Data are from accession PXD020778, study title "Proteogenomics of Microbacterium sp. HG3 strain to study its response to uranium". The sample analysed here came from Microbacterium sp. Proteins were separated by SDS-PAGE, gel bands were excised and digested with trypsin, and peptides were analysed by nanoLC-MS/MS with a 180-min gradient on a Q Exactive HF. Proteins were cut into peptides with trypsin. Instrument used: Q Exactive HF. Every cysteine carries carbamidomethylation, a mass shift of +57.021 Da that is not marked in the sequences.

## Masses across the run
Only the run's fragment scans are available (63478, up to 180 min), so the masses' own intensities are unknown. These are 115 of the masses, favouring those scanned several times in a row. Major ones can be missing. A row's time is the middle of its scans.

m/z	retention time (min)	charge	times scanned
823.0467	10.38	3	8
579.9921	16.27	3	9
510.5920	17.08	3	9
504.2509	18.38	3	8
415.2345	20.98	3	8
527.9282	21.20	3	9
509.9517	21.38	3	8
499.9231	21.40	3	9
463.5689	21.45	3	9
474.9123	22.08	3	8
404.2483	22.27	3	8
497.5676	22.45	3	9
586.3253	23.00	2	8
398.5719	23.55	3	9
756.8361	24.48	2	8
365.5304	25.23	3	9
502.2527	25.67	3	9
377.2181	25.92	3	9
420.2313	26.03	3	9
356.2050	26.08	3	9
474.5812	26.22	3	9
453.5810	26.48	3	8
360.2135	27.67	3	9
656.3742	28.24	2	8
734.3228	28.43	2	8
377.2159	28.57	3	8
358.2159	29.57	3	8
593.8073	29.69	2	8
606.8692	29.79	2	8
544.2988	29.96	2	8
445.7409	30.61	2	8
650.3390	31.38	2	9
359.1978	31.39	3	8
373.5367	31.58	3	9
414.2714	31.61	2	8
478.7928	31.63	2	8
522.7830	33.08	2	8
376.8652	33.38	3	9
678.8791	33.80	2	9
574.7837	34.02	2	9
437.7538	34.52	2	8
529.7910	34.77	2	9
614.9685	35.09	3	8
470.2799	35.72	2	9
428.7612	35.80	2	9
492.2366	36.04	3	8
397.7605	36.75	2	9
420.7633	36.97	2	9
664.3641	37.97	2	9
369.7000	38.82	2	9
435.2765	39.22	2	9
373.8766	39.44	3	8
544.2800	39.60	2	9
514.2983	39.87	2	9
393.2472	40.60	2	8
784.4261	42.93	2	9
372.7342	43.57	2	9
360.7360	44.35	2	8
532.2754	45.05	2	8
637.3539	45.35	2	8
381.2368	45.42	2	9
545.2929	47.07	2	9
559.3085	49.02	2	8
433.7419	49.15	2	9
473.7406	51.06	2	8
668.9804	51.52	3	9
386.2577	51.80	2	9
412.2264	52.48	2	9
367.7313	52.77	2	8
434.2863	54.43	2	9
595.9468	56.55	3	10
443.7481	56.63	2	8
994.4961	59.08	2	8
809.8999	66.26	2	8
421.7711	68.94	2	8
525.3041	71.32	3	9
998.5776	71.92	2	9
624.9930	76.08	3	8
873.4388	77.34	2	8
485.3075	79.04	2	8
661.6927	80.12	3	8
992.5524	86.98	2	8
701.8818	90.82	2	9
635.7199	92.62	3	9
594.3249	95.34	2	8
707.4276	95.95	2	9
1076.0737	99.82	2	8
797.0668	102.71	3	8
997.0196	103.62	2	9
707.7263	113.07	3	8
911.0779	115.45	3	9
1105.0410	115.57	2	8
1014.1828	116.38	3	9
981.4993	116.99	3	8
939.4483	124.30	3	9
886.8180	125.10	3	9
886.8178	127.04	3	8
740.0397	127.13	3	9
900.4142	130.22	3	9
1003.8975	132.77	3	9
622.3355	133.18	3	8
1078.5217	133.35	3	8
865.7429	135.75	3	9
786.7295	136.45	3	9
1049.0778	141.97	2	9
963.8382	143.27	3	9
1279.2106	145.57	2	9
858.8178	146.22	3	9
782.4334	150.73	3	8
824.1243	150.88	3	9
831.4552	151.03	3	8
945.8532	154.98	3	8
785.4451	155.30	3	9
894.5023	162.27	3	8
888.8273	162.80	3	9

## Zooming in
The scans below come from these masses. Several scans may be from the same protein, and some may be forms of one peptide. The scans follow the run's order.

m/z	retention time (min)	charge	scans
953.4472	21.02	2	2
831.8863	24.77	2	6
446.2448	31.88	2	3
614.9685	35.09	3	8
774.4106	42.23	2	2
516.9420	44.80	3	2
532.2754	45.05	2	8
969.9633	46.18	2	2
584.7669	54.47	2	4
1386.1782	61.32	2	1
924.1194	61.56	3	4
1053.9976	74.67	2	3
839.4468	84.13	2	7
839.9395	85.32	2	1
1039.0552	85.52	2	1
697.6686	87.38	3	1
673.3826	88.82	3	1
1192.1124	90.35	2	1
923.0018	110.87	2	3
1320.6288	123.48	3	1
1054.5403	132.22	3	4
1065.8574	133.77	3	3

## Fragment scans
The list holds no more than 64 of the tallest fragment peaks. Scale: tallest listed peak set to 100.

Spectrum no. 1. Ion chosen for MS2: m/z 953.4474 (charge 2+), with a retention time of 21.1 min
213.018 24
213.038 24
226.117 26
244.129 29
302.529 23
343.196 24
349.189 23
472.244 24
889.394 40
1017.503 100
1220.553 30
Hits:
1) DKVESQSDPEAQTAAAMK (highly likely)
Source protein: ABC transporter family substrate-binding protein (F6W70_09620, A0AAD4A024, Microbacterium maritypicum)
Ions assigned: y3 (349.19) | y10 (1017.50) | b2 (244.13) | b3 (343.20) | b4 (472.24) | b8 (889.39) | b2-H2O (226.12)

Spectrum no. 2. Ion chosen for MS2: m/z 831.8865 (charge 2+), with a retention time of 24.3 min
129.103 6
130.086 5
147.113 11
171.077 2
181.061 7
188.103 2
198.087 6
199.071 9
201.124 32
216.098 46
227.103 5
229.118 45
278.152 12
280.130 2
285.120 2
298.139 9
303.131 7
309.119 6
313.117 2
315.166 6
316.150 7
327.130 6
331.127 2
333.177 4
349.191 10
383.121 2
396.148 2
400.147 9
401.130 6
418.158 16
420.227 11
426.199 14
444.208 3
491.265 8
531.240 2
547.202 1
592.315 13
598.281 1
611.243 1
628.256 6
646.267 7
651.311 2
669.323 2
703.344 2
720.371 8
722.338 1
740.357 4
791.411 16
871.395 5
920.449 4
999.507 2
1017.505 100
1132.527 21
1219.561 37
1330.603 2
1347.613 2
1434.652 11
Relative to scan 1, the neutral mass is about 243.12 Da lighter. Recurring here: that scan's y3 and y10. Shifted by that mass: scan 1's b4 to 229.12 (b2 here), b8 to 646.27 (b6 here).
Hits:
1) VESQSDPEAQTAAAMK (almost certain)
Source protein: ABC transporter family substrate-binding protein (F6W70_09620, A0AAD4A024, Microbacterium maritypicum)
Ions assigned: y1 (147.11) | y2 (278.15) | y3 (349.19) | y4 (420.23) | y5 (491.27) | y6 (592.32) | y7 (720.37) | y8 (791.41) | y9 (920.45) | y10 (1017.51) | y11 (1132.53) | y12 (1219.56) | y13 (1347.61) | y14 (1434.65) | b2 (229.12) | b3 (316.15) | b4 (444.21) | b5 (531.24) | b6 (646.27) | y1-H2O (129.10) | y1-NH3 (130.09) | y7-NH3 (703.34) | y13-NH3 (1330.60) | b3-H2O (298.14) | b4-H2O (426.20) | b6-H2O (628.26) | a2 (201.12) | internal SQ-CO (188.10) | internal SQ-H2O (198.09) | internal SQ (216.10) | internal PE (227.10) | internal SQS-H2O (285.12) | internal SQS (303.13) | internal TAAA (315.17) | internal QSD (331.13) | internal SQSD (418.16) | internal PEAQTA (598.28)

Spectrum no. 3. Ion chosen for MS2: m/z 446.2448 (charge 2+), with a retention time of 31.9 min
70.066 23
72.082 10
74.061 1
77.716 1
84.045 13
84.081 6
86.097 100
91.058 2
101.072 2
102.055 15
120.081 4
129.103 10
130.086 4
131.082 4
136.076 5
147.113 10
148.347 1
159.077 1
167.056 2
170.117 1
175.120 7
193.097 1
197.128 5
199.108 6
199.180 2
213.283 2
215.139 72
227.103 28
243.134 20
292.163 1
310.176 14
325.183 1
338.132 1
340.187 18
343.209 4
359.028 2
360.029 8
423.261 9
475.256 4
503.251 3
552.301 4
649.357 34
Hits:
1) LEPEIYK (almost certain)
Source protein: ABC transporter family substrate-binding protein (F6W70_09620, A0AAD4A024, Microbacterium maritypicum)
Ions assigned: y1 (147.11) | y2 (310.18) | y3 (423.26) | y4 (552.30) | y5 (649.36) | y5(2+) (325.18) | b2 (243.13) | b3 (340.19) | y1-H2O (129.10) | y1-NH3 (130.09) | y2-H2O (292.16) | a2 (215.14) | internal EP-CO (199.11) | internal EP (227.10) | internal PEIY (503.25) | Imm-P (70.07) | Imm-E-H2O (84.05) | Imm-K-NH3 (84.08) | Imm-L/I (86.10) | Imm-E (102.06) | Imm-Y (136.08)

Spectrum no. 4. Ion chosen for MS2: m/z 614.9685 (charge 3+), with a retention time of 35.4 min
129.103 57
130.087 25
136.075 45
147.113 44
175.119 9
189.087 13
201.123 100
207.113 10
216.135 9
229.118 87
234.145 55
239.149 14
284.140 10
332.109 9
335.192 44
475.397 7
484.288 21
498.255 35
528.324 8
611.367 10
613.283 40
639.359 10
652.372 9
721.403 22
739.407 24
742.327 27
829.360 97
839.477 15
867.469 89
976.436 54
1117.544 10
Hits:
1) VEVRPASQFSEDYTSK (almost certain)
Source protein: ABC transporter family substrate-binding protein (F6W70_09620, A0AAD4A024, Microbacterium maritypicum)
Ions assigned: y1 (147.11) | y2 (234.15) | y3 (335.19) | y4 (498.26) | y5 (613.28) | y6 (742.33) | y7 (829.36) | y8 (976.44) | b2 (229.12) | b4 (484.29) | b6 (652.37) | b7 (739.41) | b8 (867.47) | y1-H2O (129.10) | y1-NH3 (130.09) | y2-H2O (216.14) | b7-H2O (721.40) | a2 (201.12) | a8 (839.48) | internal TS (189.09) | internal SED (332.11) | Imm-Y (136.08)

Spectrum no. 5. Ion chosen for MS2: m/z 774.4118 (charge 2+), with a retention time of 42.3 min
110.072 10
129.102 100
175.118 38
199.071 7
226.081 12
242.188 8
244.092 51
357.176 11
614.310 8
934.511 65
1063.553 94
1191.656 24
Hits:
1) ENLKEGGTVNFAIR (highly likely)
Source protein: ABC transporter family substrate-binding protein (F6W70_09620, A0AAD4A024, Microbacterium maritypicum)
Ions assigned: y1 (175.12) | y9 (934.51) | y10 (1063.55) | y11 (1191.66) | b2 (244.09) | b3 (357.18) | b5 (614.31) | b2-H2O (226.08) | internal LK (242.19)

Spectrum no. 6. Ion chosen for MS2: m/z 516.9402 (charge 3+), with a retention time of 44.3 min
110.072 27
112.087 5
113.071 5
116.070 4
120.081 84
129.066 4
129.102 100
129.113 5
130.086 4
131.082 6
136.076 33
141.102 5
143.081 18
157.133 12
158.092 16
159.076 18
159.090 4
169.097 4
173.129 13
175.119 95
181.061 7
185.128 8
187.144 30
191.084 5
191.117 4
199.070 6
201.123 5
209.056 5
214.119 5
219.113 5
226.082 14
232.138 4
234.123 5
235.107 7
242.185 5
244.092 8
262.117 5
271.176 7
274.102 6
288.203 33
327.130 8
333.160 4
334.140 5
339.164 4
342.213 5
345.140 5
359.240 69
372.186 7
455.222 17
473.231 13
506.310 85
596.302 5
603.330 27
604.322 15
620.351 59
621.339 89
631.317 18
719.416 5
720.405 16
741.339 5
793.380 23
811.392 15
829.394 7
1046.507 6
Hits:
1) ENLKEGGTVN[+0.9840]FAIR (highly likely)
2) ENLKEGGTVNFAIR at M+1 (less likely)
Deamidation and a 13C precursor both add about 1 Da.
Source protein: ABC transporter family substrate-binding protein (F6W70_09620, A0AAD4A024, Microbacterium maritypicum)
Ions assigned (best match): y1 (175.12) | y2 (288.20) | y3 (359.24) | y4 (506.31) | y5 (621.34) | y6 (720.41) | b2 (244.09) | y1-NH3 (158.09) | y2-NH3 (271.18) | y3-NH3 (342.21) | b2-H2O (226.08) | b3-H2O (339.16) | b5-H2O (596.30) | b8-H2O (811.39) | internal GT-CO (131.08) | internal AI-CO (157.13) | internal GT (159.08) | internal TV-CO (173.13) | internal AI (185.13) | internal FA-CO (191.12) | internal TV (201.12) | internal FA (219.11) | internal LK (242.19) | internal N[+0.9840]FA (334.14) | internal EGGT (345.14) | internal KEGG (372.19) | Imm-R-NH3 (112.09) | Imm-F (120.08) | Imm-R (129.11)

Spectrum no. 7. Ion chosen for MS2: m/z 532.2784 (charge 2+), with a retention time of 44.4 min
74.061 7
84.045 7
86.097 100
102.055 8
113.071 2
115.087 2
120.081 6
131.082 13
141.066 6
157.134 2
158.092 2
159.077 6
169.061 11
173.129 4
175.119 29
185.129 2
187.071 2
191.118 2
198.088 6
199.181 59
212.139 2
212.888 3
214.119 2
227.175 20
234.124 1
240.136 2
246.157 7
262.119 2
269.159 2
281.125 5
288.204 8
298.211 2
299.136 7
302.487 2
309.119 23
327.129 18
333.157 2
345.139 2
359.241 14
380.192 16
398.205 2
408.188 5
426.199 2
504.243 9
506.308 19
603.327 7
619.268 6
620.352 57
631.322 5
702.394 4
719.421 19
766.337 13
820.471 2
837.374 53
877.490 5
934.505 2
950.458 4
Against scan 6, this peptide measures about 485.26 Da lighter. The peaks in common include scan 6's y1, y2, y3 and y4.
Hits:
1) EGGTVNFAIR (almost certain)
Source protein: ABC transporter family substrate-binding protein (F6W70_09620, A0AAD4A024, Microbacterium maritypicum)
Ions assigned: y1 (175.12) | y2 (288.20) | y3 (359.24) | y4 (506.31) | y5 (620.35) | y6 (719.42) | y7 (820.47) | y8 (877.49) | y9 (934.51) | b2 (187.07) | b4 (345.14) | y1-NH3 (158.09) | y5-NH3 (603.33) | y6-NH3 (702.39) | b2-H2O (169.06) | b4-H2O (327.13) | b5-H2O (426.20) | a1 (102.06) | a2 (159.08) | internal AI-CO (157.13) | internal AI (185.13) | internal VN (214.12) | internal NF-CO (234.12) | internal NF (262.12) | internal NFA (333.16) | Imm-T (74.06) | Imm-E-H2O (84.05) | Imm-L/I (86.10) | Imm-F (120.08)
Likely co-fragmented peptide: IIAFDEEAR, charge 2, m/z 532.28; its peaks: b2 (227.18) | y2 (246.16) | b3 (298.21) | y4 (504.24) | y5 (619.27) | y6 (766.34) | y7 (837.37) | y8 (950.46)

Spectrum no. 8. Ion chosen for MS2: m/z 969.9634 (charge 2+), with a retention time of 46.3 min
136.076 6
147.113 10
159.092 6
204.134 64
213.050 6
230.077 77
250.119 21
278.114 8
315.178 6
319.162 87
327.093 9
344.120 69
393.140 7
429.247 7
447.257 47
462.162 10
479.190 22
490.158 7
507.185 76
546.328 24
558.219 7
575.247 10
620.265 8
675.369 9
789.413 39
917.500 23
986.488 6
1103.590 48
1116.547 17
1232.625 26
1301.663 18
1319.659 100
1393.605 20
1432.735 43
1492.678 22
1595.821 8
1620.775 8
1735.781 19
Hits:
1) NDNYLSEWKNEVKDGK (almost certain)
Source protein: ABC transporter family substrate-binding protein (F6W70_09620, A0AAD4A024, Microbacterium maritypicum)
Ions assigned: y1 (147.11) | y2 (204.13) | y3 (319.16) | y4 (447.26) | y5 (546.33) | y6 (675.37) | y7 (789.41) | y8 (917.50) | y9 (1103.59) | y10 (1232.63) | y11 (1319.66) | y12 (1432.74) | y13 (1595.82) | b2 (230.08) | b3 (344.12) | b4 (507.19) | b5 (620.27) | b11 (1393.61) | b12 (1492.68) | b13 (1620.78) | b14 (1735.78) | y4-H2O (429.25) | y11-H2O (1301.66) | b2-NH3 (213.05) | b3-NH3 (327.09) | b4-NH3 (490.16) | a4 (479.19) | internal NY-CO (250.12) | internal NY (278.11) | internal DNY (393.14) | Imm-Y (136.08) | Imm-W (159.09)

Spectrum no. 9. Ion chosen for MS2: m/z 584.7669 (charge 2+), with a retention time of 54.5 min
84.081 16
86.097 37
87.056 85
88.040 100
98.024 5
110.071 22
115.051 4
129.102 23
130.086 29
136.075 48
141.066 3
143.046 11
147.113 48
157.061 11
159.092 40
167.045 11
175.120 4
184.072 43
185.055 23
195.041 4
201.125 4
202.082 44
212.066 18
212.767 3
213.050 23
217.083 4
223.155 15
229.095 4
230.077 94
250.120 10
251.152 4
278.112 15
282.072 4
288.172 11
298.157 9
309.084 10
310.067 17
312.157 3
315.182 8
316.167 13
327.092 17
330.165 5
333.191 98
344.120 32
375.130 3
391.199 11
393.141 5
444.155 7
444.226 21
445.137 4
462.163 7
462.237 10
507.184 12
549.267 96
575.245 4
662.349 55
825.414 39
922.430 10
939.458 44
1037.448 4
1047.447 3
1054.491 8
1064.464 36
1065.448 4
Compared with scan 8, the neutral mass is about 770.39 Da lighter. Shared peaks include scan 8's b2, b3, b4 and y1. Shifted by that mass: that scan's y9 to 333.19 (y2 here), y10 to 462.24 (y3 here), y11 to 549.27 (y4 here), y12 to 662.35 (y5 here), y13 to 825.41 (y6 here).
Hits:
1) NDNYLSEWK (almost certain)
Source protein: ABC transporter family substrate-binding protein (F6W70_09620, A0AAD4A024, Microbacterium maritypicum)
Ions assigned: y1 (147.11) | y2 (333.19) | y3 (462.24) | y4 (549.27) | y5 (662.35) | y6 (825.41) | y7 (939.46) | y8 (1054.49) | b2 (230.08) | b3 (344.12) | b4 (507.18) | y1-H2O (129.10) | y1-NH3 (130.09) | y2-H2O (315.18) | y2-NH3 (316.17) | y3-H2O (444.23) | y7-NH3 (922.43) | y8-NH3 (1037.45) | b2-H2O (212.07) | b2-NH3 (213.05) | b3-NH3 (327.09) | a1 (87.06) | a2 (202.08) | internal LS (201.13) | internal SE (217.08) | internal NY-CO (250.12) | internal NY (278.11) | internal LSE-H2O (312.16) | internal LSE (330.17) | internal NYL (391.20) | internal DNY (393.14) | Imm-K-NH3 (84.08) | Imm-L/I (86.10) | Imm-D (88.04) | Imm-Y (136.08) | Imm-W (159.09)

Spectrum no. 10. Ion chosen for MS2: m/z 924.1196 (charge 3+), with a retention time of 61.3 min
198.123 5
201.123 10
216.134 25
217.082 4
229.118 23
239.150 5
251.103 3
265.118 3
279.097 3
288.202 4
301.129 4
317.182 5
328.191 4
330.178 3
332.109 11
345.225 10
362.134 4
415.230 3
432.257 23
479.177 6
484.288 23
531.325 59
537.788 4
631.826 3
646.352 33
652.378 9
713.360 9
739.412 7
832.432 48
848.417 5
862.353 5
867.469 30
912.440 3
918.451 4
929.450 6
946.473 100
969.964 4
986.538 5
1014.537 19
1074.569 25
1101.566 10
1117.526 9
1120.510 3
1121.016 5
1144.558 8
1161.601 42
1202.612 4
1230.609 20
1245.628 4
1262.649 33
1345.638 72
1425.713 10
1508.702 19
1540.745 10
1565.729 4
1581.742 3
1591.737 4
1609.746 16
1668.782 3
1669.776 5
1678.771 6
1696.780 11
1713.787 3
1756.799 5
Against scan 4, this peptide measures about 927.45 Da heavier. Shared peaks include scan 4's b2, b4, b6, b7 and b8. Moved by the same mass: that scan's y1 to 1074.57 (y9 here), y2 to 1161.60 (y10 here), y3 to 1262.65 (y11 here), y4 to 1425.71 (y12 here), y5 to 1540.75 (y13 here).
Hits:
1) VEVRPASQFSEDYTSKNWDVSGLR (almost certain)
Source protein: ABC transporter family substrate-binding protein (F6W70_09620, A0AAD4A024, Microbacterium maritypicum)
Ions assigned: y2 (288.20) | y3 (345.23) | y4 (432.26) | y5 (531.33) | y6 (646.35) | y7 (832.43) | y8 (946.47) | y9 (1074.57) | y9(2+) (537.79) | y10 (1161.60) | y11 (1262.65) | y11(2+) (631.83) | y12 (1425.71) | y12(2+) (713.36) | y13 (1540.75) | y14 (1669.78) | y15 (1756.80) | b2 (229.12) | b4 (484.29) | b6 (652.38) | b7 (739.41) | b8 (867.47) | b9 (1014.54) | b10 (1101.57) | b11 (1230.61) | b12 (1345.64) | b13 (1508.70) | b14 (1609.75) | b15 (1696.78) | b17(2+) (969.96) | b19(2+) (1120.51) | y4-NH3 (415.23) | y8-NH3 (929.45) | y11-NH3 (1245.63) | b14-H2O (1591.74) | b15-H2O (1678.77) | a2 (201.12) | a9 (986.54) | a11 (1202.61) | a15 (1668.78) | p-NH3(3+) (918.45) | internal SK-H2O (198.12) | internal SK (216.13) | internal SE (217.08) | internal DY-CO (251.10) | internal YT (265.12) | internal DY (279.10) | internal NW (301.13) | internal TSK (317.18) | internal SKN (330.18) | internal SED (332.11) | internal FSED (479.18) | b19(2+)+i (1121.02)

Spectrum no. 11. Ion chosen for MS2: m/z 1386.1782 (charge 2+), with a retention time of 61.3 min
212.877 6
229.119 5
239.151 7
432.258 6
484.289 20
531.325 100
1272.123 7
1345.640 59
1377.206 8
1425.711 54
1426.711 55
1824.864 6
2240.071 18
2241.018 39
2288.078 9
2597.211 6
Hits:
1) VEVRPASQFSEDYTSKNWDVSGLR at M+1 (highly likely)
2) VEVRPASQFSEDYTSKN[+0.9840]WDVSGLR (less likely)
Deamidation and a 13C precursor both add about 1 Da.
Source protein: ABC transporter family substrate-binding protein (F6W70_09620, A0AAD4A024, Microbacterium maritypicum)
Ions assigned (best match): y4 (432.26) | y5 (531.33) | y12 (1425.71) | b2 (229.12) | b4 (484.29) | b12 (1345.64) | b16 (1824.86) | y12+i (1426.71)

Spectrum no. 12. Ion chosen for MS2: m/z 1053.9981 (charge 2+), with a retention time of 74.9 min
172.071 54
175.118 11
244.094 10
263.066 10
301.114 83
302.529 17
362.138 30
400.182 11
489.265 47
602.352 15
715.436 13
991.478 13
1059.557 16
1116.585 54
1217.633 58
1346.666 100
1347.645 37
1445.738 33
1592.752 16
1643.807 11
Hits:
1) NGEVDM[+15.9949]VETGSQELIDQVK (almost certain)
Source protein: ABC transporter family substrate-binding protein (F6W70_09620, A0AAD4A024, Microbacterium maritypicum)
Ions assigned: y4 (489.27) | y5 (602.35) | y6 (715.44) | y9 (1059.56) | y10 (1116.59) | y11 (1217.63) | y12 (1346.67) | y13 (1445.74) | y14 (1592.75) | b2 (172.07) | b3 (301.11) | b4 (400.18) | y15-CH4SO (1643.81) | internal DQ (244.09) | internal VDM[+15.9949] (362.14)

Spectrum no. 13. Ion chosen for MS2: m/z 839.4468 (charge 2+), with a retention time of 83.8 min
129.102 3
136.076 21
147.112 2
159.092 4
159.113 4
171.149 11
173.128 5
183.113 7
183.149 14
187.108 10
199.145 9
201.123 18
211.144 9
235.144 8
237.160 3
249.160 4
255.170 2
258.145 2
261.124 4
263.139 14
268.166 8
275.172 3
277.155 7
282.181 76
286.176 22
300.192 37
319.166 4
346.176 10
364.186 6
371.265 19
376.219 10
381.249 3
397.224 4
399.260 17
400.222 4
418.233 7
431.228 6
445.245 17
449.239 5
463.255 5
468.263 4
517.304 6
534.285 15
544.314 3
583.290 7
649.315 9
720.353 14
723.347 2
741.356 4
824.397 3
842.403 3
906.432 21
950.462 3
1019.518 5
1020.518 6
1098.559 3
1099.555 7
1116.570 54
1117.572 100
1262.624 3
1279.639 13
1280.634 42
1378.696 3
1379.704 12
Hits:
1) LSVVYPIWADSATQK (almost certain)
Source protein: ABC transporter family substrate-binding protein (F6W70_09620, A0AAD4A024, Microbacterium maritypicum)
Ions assigned: y1 (147.11) | y2 (275.17) | y3 (376.22) | y5 (534.29) | y6 (649.32) | y7 (720.35) | y8 (906.43) | y9 (1019.52) | y10 (1116.57) | y11 (1279.64) | y12 (1378.70) | b2 (201.12) | b3 (300.19) | b4 (399.26) | y1-H2O (129.10) | y2-NH3 (258.15) | y10-H2O (1098.56) | b2-H2O (183.11) | b3-H2O (282.18) | b4-H2O (381.25) | b5-H2O (544.31) | a2 (173.13) | a4 (371.27) | internal SV-CO (159.11) | internal VV-CO (171.15) | internal PI-CO (183.15) | internal SV (187.11) | internal VV (199.15) | internal PI (211.14) | internal VY-CO (235.14) | internal YP (261.12) | internal VY (263.14) | internal SVV-H2O (268.17) | internal SVV (286.18) | internal PIW (397.22) | internal SVVY (449.24) | internal PIWA (468.26) | internal PIWAD (583.29) | Imm-Y (136.08) | Imm-W (159.09) | y9+i (1020.52)

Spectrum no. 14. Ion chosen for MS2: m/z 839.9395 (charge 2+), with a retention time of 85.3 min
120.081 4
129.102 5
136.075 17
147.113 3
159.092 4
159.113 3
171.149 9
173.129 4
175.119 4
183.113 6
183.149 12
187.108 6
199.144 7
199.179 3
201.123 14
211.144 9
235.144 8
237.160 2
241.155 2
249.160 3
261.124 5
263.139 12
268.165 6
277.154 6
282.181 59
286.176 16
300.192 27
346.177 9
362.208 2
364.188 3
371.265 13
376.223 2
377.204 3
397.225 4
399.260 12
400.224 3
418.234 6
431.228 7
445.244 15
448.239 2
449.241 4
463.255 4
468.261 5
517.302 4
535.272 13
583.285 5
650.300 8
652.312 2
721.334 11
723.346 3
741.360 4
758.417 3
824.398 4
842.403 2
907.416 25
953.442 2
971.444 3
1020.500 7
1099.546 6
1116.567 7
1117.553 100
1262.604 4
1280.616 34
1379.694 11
Compared with scan 13, this peptide measures about 0.99 Da heavier. Recurring here: scan 13's b2, b3, b4 and y1. Shifted by that mass: scan 13's y3 to 377.20, y5 to 535.27, y6 to 650.30, y7 to 721.33, y8 to 907.42.
Hits:
1) LSVVYPIWADSATQ[+0.9840]K (highly likely)
Source protein: ABC transporter family substrate-binding protein (F6W70_09620, A0AAD4A024, Microbacterium maritypicum)
Ions assigned: y1 (147.11) | y3 (377.20) | y4 (448.24) | y5 (535.27) | y6 (650.30) | y7 (721.33) | y8 (907.42) | y9 (1020.50) | y10 (1117.55) | y11 (1280.62) | y12 (1379.69) | b2 (201.12) | b3 (300.19) | b4 (399.26) | y1-H2O (129.10) | y10-H2O (1099.55) | y11-H2O (1262.60) | b2-H2O (183.11) | b3-H2O (282.18) | a2 (173.13) | a4 (371.27) | internal SV-CO (159.11) | internal VV-CO (171.15) | internal PI-CO (183.15) | internal SV (187.11) | internal VV (199.14) | internal PI (211.14) | internal VY-CO (235.14) | internal YP (261.12) | internal VY (263.14) | internal SVV-H2O (268.17) | internal SVV (286.18) | internal VVY (362.21) | internal PIW (397.23) | internal SVVY (449.24) | internal PIWA (468.26) | internal PIWAD (583.29) | Imm-Y (136.08) | Imm-W (159.09)

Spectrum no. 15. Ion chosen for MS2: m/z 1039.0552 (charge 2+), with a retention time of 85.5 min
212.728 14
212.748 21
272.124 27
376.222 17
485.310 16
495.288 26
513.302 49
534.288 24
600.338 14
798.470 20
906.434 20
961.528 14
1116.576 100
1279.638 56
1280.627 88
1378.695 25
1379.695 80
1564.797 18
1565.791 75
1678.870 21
Against scan 13, this peptide measures about 399.22 Da heavier. Recurring here: scan 13's y3, y5, y8, y10, y11 and y12. Shifted by that mass: scan 13's b2 to 600.34 (b6 here), b4 to 798.47 (b8 here).
Hits:
1) DGVKLSVVYPIWADSATQK (almost certain)
Source protein: ABC transporter family substrate-binding protein (F6W70_09620, A0AAD4A024, Microbacterium maritypicum)
Ions assigned: y3 (376.22) | y5 (534.29) | y8 (906.43) | y10 (1116.58) | y11 (1279.64) | y12 (1378.70) | y14 (1564.80) | b3 (272.12) | b5 (513.30) | b6 (600.34) | b8 (798.47) | b9 (961.53) | b5-H2O (495.29) | a5 (485.31)

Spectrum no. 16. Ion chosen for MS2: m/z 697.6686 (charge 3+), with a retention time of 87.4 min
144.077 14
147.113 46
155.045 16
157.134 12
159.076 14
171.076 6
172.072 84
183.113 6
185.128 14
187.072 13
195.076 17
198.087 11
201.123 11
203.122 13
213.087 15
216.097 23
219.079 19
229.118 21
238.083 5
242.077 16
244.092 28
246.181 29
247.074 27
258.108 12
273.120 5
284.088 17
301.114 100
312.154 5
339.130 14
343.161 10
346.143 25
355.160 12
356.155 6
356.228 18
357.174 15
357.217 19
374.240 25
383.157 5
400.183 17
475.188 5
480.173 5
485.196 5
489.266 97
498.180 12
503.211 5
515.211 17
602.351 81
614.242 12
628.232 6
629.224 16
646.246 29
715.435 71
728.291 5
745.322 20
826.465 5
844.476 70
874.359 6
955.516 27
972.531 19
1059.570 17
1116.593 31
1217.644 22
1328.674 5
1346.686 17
Relative to scan 12, the neutral mass is about 16.00 Da lighter. Shared peaks include scan 12's b4, y4, y5, y6, y9, y10, y11 and y12.
Hits:
1) NGEVDMVETGSQELIDQVK (almost certain)
Source protein: ABC transporter family substrate-binding protein (F6W70_09620, A0AAD4A024, Microbacterium maritypicum)
Ions assigned: y1 (147.11) | y2 (246.18) | y3 (374.24) | y4 (489.27) | y5 (602.35) | y6 (715.44) | y7 (844.48) | y8 (972.53) | y9 (1059.57) | y10 (1116.59) | y11 (1217.64) | y12 (1346.69) | b2 (172.07) | b3 (301.11) | b4 (400.18) | b5 (515.21) | b6 (646.25) | b7 (745.32) | b8 (874.36) | y3-H2O (356.23) | y3-NH3 (357.22) | y7-H2O (826.47) | y8-NH3 (955.52) | y12-H2O (1328.67) | b2-NH3 (155.05) | b3-NH3 (284.09) | b4-NH3 (383.16) | b5-NH3 (498.18) | b6-NH3 (629.22) | b7-NH3 (728.29) | a2 (144.08) | a3 (273.12) | internal TG (159.08) | internal GE (187.07) | internal SQ-H2O (198.09) | internal EV-CO (201.12) | internal SQ (216.10) | internal DM-CO (219.08) | internal EV (229.12) | internal DQ (244.09) | internal DM (247.07) | internal QE (258.11) | internal DQV (343.16) | internal VDM (346.14) | internal IDQ (357.17) | internal EVDM (475.19)

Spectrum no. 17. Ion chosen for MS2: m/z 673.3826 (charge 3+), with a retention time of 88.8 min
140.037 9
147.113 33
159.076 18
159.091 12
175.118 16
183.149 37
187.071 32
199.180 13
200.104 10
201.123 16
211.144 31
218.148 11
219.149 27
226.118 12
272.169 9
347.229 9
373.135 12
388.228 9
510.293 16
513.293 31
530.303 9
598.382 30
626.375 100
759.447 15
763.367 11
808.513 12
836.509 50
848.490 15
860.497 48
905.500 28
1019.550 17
Hits:
1) RWGLIPLYNGPQIYTVK (almost certain)
Source protein: ABC transporter family substrate-binding protein (F6W70_09620, A0AAD4A024, Microbacterium maritypicum)
Ions assigned: y1 (147.11) | y3 (347.23) | y4 (510.29) | y7 (848.49) | y8 (905.50) | y9 (1019.55) | b4 (513.29) | b5 (626.38) | b7 (836.51) | a5 (598.38) | a7 (808.51) | internal IP-CO (183.15) | internal TV (201.12) | internal IP (211.14) | internal PQ (226.12) | Imm-W (159.09)

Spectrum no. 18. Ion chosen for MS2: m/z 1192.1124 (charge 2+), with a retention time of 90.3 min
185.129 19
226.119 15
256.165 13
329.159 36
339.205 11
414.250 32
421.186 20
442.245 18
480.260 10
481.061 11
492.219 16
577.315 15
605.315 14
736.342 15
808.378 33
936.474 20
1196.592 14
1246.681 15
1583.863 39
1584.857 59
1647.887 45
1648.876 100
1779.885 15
Hits:
1) IAAWYMPQIILM[+15.9949]KPDGTQYK (highly likely)
Source protein: ABC transporter family substrate-binding protein (F6W70_09620, A0AAD4A024, Microbacterium maritypicum)
Ions assigned: y7 (808.38) | y8 (936.47) | y10 (1196.59) | y14 (1647.89) | b2 (185.13) | b3 (256.17) | b4 (442.25) | b5 (605.32) | b6 (736.34) | y14-CH4SO (1583.86) | a4 (414.25) | a5 (577.32) | internal AAW (329.16) | internal AWY (421.19) | internal AAWY (492.22) | y14-CH4SO+i (1584.86)

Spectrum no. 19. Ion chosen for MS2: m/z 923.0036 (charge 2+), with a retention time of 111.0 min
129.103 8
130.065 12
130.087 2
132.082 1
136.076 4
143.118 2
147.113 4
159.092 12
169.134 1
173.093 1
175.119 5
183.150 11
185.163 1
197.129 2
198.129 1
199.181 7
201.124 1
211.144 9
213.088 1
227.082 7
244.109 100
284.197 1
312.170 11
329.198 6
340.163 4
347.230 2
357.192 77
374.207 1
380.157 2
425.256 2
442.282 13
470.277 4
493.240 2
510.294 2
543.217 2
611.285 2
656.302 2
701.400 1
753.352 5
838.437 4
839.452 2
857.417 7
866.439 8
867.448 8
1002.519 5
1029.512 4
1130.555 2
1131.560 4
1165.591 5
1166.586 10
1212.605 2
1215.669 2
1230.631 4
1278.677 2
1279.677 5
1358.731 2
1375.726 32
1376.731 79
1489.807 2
Against scan 17, the neutral mass is about 173.13 Da lighter. Shared peaks include scan 17's y1, y3 and y4.
Hits:
1) WGLIPLYN[-17.0265]GPQIYTVK (about even)
2) WGLIPLYNGPQ[-17.0265]IYTVK (less likely)
The peaks do not settle the modification site.
Source protein: ABC transporter family substrate-binding protein (F6W70_09620, A0AAD4A024, Microbacterium maritypicum), if the peptide is right
Ions assigned (best match): y1 (147.11) | y3 (347.23) | y4 (510.29) | y9 (1002.52) | y10 (1165.59) | y11 (1278.68) | y12 (1375.73) | b2 (244.11) | b3 (357.19) | b4 (470.28) | y1-H2O (129.10) | y1-NH3 (130.09) | a3 (329.20) | a4 (442.28) | internal IP-CO (183.15) | internal TV (201.12) | internal IP (211.14) | internal GLI (284.20) | internal PLY (374.21) | internal N[-17.0265]GPQ (380.16) | Imm-Y (136.08) | Imm-W (159.09)

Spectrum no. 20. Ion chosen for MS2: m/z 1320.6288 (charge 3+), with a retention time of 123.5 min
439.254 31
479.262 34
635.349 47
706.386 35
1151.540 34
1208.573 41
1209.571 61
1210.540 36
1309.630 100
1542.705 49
Hits:
1) GYVSFKPNPEWWGDAPLLDEVTM[+15.9949]TGMDAQAGVNAFK at M+2 (about even)
2) GYVSFKPNPEW[+15.9949]WGDAPLLDEVTMTGMDAQAGVNAFK at M+2 (less likely)
3) GYVSFKPNPEWW[+15.9949]GDAPLLDEVTMTGMDAQAGVNAFK at M+2 (less likely)
The peaks do not settle the modification site.
Source protein: ABC transporter family substrate-binding protein (F6W70_09620, A0AAD4A024, Microbacterium maritypicum), if the peptide is right
Ions assigned (best match): y4 (479.26) | y6 (635.35) | y7 (706.39) | y11 (1151.54) | y12 (1208.57) | y13 (1309.63) | internal PLLD (439.25) | y12+i (1209.57)

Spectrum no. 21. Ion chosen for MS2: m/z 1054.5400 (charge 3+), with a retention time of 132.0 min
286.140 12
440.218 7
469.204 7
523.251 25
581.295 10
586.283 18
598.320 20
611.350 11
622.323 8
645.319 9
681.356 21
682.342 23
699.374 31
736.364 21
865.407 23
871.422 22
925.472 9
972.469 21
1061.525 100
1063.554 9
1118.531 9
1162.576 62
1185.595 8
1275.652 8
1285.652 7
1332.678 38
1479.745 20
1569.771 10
Hits:
1) EGLANLTPEPYVGLDLFGITPVENVGW[+3.9949]EK (highly likely)
Source protein: ABC transporter family substrate-binding protein (F6W70_09620, A0AAD4A024, Microbacterium maritypicum)
Ions assigned: y4 (523.25) | y5 (622.32) | y6 (736.36) | y7 (865.41) | y9 (1061.53) | y10 (1162.58) | y11 (1275.65) | y12 (1332.68) | y13 (1479.75) | b6 (598.32) | b7 (699.37) | b9 (925.47) | b11 (1185.60) | b15 (1569.77) | b6-NH3 (581.30) | b7-H2O (681.36) | b7-NH3 (682.34) | internal GLD (286.14) | internal PVEN (440.22) | internal PEPYV (586.28)

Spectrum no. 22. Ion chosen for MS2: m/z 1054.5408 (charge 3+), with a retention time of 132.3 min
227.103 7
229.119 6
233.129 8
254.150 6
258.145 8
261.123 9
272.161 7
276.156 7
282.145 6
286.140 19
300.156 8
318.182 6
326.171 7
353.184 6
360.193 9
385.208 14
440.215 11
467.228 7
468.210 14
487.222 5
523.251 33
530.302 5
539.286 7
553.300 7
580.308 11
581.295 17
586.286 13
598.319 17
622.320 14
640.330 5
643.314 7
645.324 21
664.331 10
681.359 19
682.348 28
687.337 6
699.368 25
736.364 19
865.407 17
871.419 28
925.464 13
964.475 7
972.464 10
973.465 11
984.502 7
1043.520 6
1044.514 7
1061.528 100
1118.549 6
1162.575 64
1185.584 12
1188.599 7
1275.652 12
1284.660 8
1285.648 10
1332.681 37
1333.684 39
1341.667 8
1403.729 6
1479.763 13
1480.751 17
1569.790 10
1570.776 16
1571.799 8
Same precursor as scan 21 and at about the same time. The peaks in common include scan 21's y5, y6, y7, y9, y10, y11, y12 and y13.
Hits:
1) EGLANLTPEPYVGLDLFGITPVENVGW[+3.9949]EK (highly likely)
Source protein: ABC transporter family substrate-binding protein (F6W70_09620, A0AAD4A024, Microbacterium maritypicum)
Ions assigned: y2 (276.16) | y4 (523.25) | y5 (622.32) | y6 (736.36) | y7 (865.41) | y8 (964.48) | y9 (1061.53) | y10 (1162.58) | y11 (1275.65) | y12 (1332.68) | y13 (1479.76) | b3 (300.16) | b6 (598.32) | b7 (699.37) | b9 (925.46) | b11 (1185.58) | b12 (1284.66) | b13 (1341.67) | b15 (1569.79) | y2-H2O (258.15) | y9-H2O (1043.52) | b3-H2O (282.15) | b4-H2O (353.18) | b5-H2O (467.23) | b5-NH3 (468.21) | b6-H2O (580.31) | b6-NH3 (581.30) | b7-H2O (681.36) | b7-NH3 (682.35) | a3 (272.16) | internal PE (227.10) | internal LD (229.12) | internal PY-CO (233.13) | internal PY (261.12) | internal GLD (286.14) | internal LFG (318.18) | internal PVE (326.17) | internal PYV (360.19) | internal VGLD (385.21) | internal PVEN (440.22) | internal PEPY (487.22) | internal PYVGL (530.30) | internal PVENV (539.29) | internal PEPYV (586.29) | internal PEPYVG (643.31) | internal PYVGLD (645.32) | y12+i (1333.68)

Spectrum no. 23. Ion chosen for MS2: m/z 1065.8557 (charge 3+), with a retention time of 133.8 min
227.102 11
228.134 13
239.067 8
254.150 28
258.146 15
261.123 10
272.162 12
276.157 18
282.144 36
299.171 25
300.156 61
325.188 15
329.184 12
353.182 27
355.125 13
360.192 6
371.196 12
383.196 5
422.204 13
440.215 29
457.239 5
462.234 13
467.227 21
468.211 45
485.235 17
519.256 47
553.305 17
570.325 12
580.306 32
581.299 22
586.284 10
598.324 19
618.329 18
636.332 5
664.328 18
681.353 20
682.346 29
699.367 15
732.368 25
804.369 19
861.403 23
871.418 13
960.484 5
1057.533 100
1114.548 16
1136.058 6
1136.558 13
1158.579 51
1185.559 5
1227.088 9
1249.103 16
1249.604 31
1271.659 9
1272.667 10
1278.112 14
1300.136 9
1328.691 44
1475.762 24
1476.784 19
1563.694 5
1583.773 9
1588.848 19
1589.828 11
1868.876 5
Compared with scan 22, the neutral mass is about 33.94 Da heavier. The peaks in common include that scan's b3, b6, b7, b11 and y2.
Hits:
1) EGLANLTPEPYVGLDLFGITPVENVGWEK with a calcium ion in place of two protons (+37.947 Da); the site is not settled (highly likely)
Source protein: ABC transporter family substrate-binding protein (F6W70_09620, A0AAD4A024, Microbacterium maritypicum)
Ions assigned: y2 (276.16) | y3 (462.23) | y4 (519.26) | y5 (618.33) | y6 (732.37) | y7 (861.40) | y8 (960.48) | y9 (1057.53) | y10 (1158.58) | y11 (1271.66) | y11(2+) (636.33) | y12 (1328.69) | y13 (1475.76) | y14 (1588.85) | y15(2+) (871.42) | y20(2+) (1136.06) | y22(2+) (1249.10) | b3 (300.16) | b4 (371.20) | b5 (485.24) | b6 (598.32) | b7 (699.37) | b11 (1185.56) | y2-H2O (258.15) | y7-H2O(2+) (422.20) | b3-H2O (282.14) | b4-H2O (353.18) | b5-H2O (467.23) | b5-NH3 (468.21) | b6-H2O (580.31) | b6-NH3 (581.30) | b7-H2O (681.35) | b7-NH3 (682.35) | a3 (272.16) | a5 (457.24) | a6 (570.33) | internal PE (227.10) | internal NL (228.13) | internal PY (261.12) | internal LAN (299.17) | internal NLT (329.18) | internal PYV (360.19) | internal PVEN (440.22) | internal PEPYV (586.28) | y20(2+)+i (1136.56) | y22(2+)+i (1249.60) | y11+i (1272.67)

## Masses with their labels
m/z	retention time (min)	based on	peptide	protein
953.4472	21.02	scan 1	DKVESQSDPEAQTAAAMK	ABC transporter family substrate-binding protein (A0AAD4A024)
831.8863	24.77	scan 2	VESQSDPEAQTAAAMK	ABC transporter family substrate-binding protein (A0AAD4A024)
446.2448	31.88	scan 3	LEPEIYK	ABC transporter family substrate-binding protein (A0AAD4A024)
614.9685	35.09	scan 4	VEVRPASQFSEDYTSK	ABC transporter family substrate-binding protein (A0AAD4A024)
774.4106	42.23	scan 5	ENLKEGGTVNFAIR	ABC transporter family substrate-binding protein (A0AAD4A024)
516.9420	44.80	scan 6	ENLKEGGTVN[+0.9840]FAIR	ABC transporter family substrate-binding protein (A0AAD4A024)
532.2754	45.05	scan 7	EGGTVNFAIR	ABC transporter family substrate-binding protein (A0AAD4A024)
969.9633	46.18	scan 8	NDNYLSEWKNEVKDGK	ABC transporter family substrate-binding protein (A0AAD4A024)
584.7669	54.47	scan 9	NDNYLSEWK	ABC transporter family substrate-binding protein (A0AAD4A024)
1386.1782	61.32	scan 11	VEVRPASQFSEDYTSKNWDVSGLR at M+1	ABC transporter family substrate-binding protein (A0AAD4A024)
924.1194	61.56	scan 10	VEVRPASQFSEDYTSKNWDVSGLR	ABC transporter family substrate-binding protein (A0AAD4A024)
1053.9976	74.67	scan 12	NGEVDM[+15.9949]VETGSQELIDQVK	ABC transporter family substrate-binding protein (A0AAD4A024)
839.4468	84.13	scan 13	LSVVYPIWADSATQK	ABC transporter family substrate-binding protein (A0AAD4A024)
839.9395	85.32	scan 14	LSVVYPIWADSATQ[+0.9840]K	ABC transporter family substrate-binding protein (A0AAD4A024)
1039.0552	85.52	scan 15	DGVKLSVVYPIWADSATQK	ABC transporter family substrate-binding protein (A0AAD4A024)
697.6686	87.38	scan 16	NGEVDMVETGSQELIDQVK	ABC transporter family substrate-binding protein (A0AAD4A024)
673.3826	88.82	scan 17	RWGLIPLYNGPQIYTVK	ABC transporter family substrate-binding protein (A0AAD4A024)
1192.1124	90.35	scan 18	IAAWYMPQIILM[+15.9949]KPDGTQYK	ABC transporter family substrate-binding protein (A0AAD4A024)
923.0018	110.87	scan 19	WGLIPLYN[-17.0265]GPQIYTVK (uncertain)	ABC transporter family substrate-binding protein (A0AAD4A024), if the peptide is right
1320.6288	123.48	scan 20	GYVSFKPNPEWWGDAPLLDEVTM[+15.9949]TGMDAQAGVNAFK at M+2 (only a guess)	ABC transporter family substrate-binding protein (A0AAD4A024), if the peptide is right
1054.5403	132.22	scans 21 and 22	EGLANLTPEPYVGLDLFGITPVENVGW[+3.9949]EK	ABC transporter family substrate-binding protein (A0AAD4A024)
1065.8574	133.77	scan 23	EGLANLTPEPYVGLDLFGITPVENVGWEK with a calcium ion in place of two protons (+37.947 Da) (unlocalised)	ABC transporter family substrate-binding protein (A0AAD4A024)

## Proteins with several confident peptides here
- Scans 1, 2, 3, 4, 5, 6, 7, 8, 9, 10, 11, 12, 13, 14, 15, 16, 17, 18, 21, 22 and 23: 15 peptides of ABC transporter family substrate-binding protein (F6W70_09620, A0AAD4A024, Microbacterium maritypicum). These scans cover residues 53-66, 86-121, 275-293, 401-419, 438-461 and 499-569 of its 569 residues. Scans 19 and 20 may belong here too.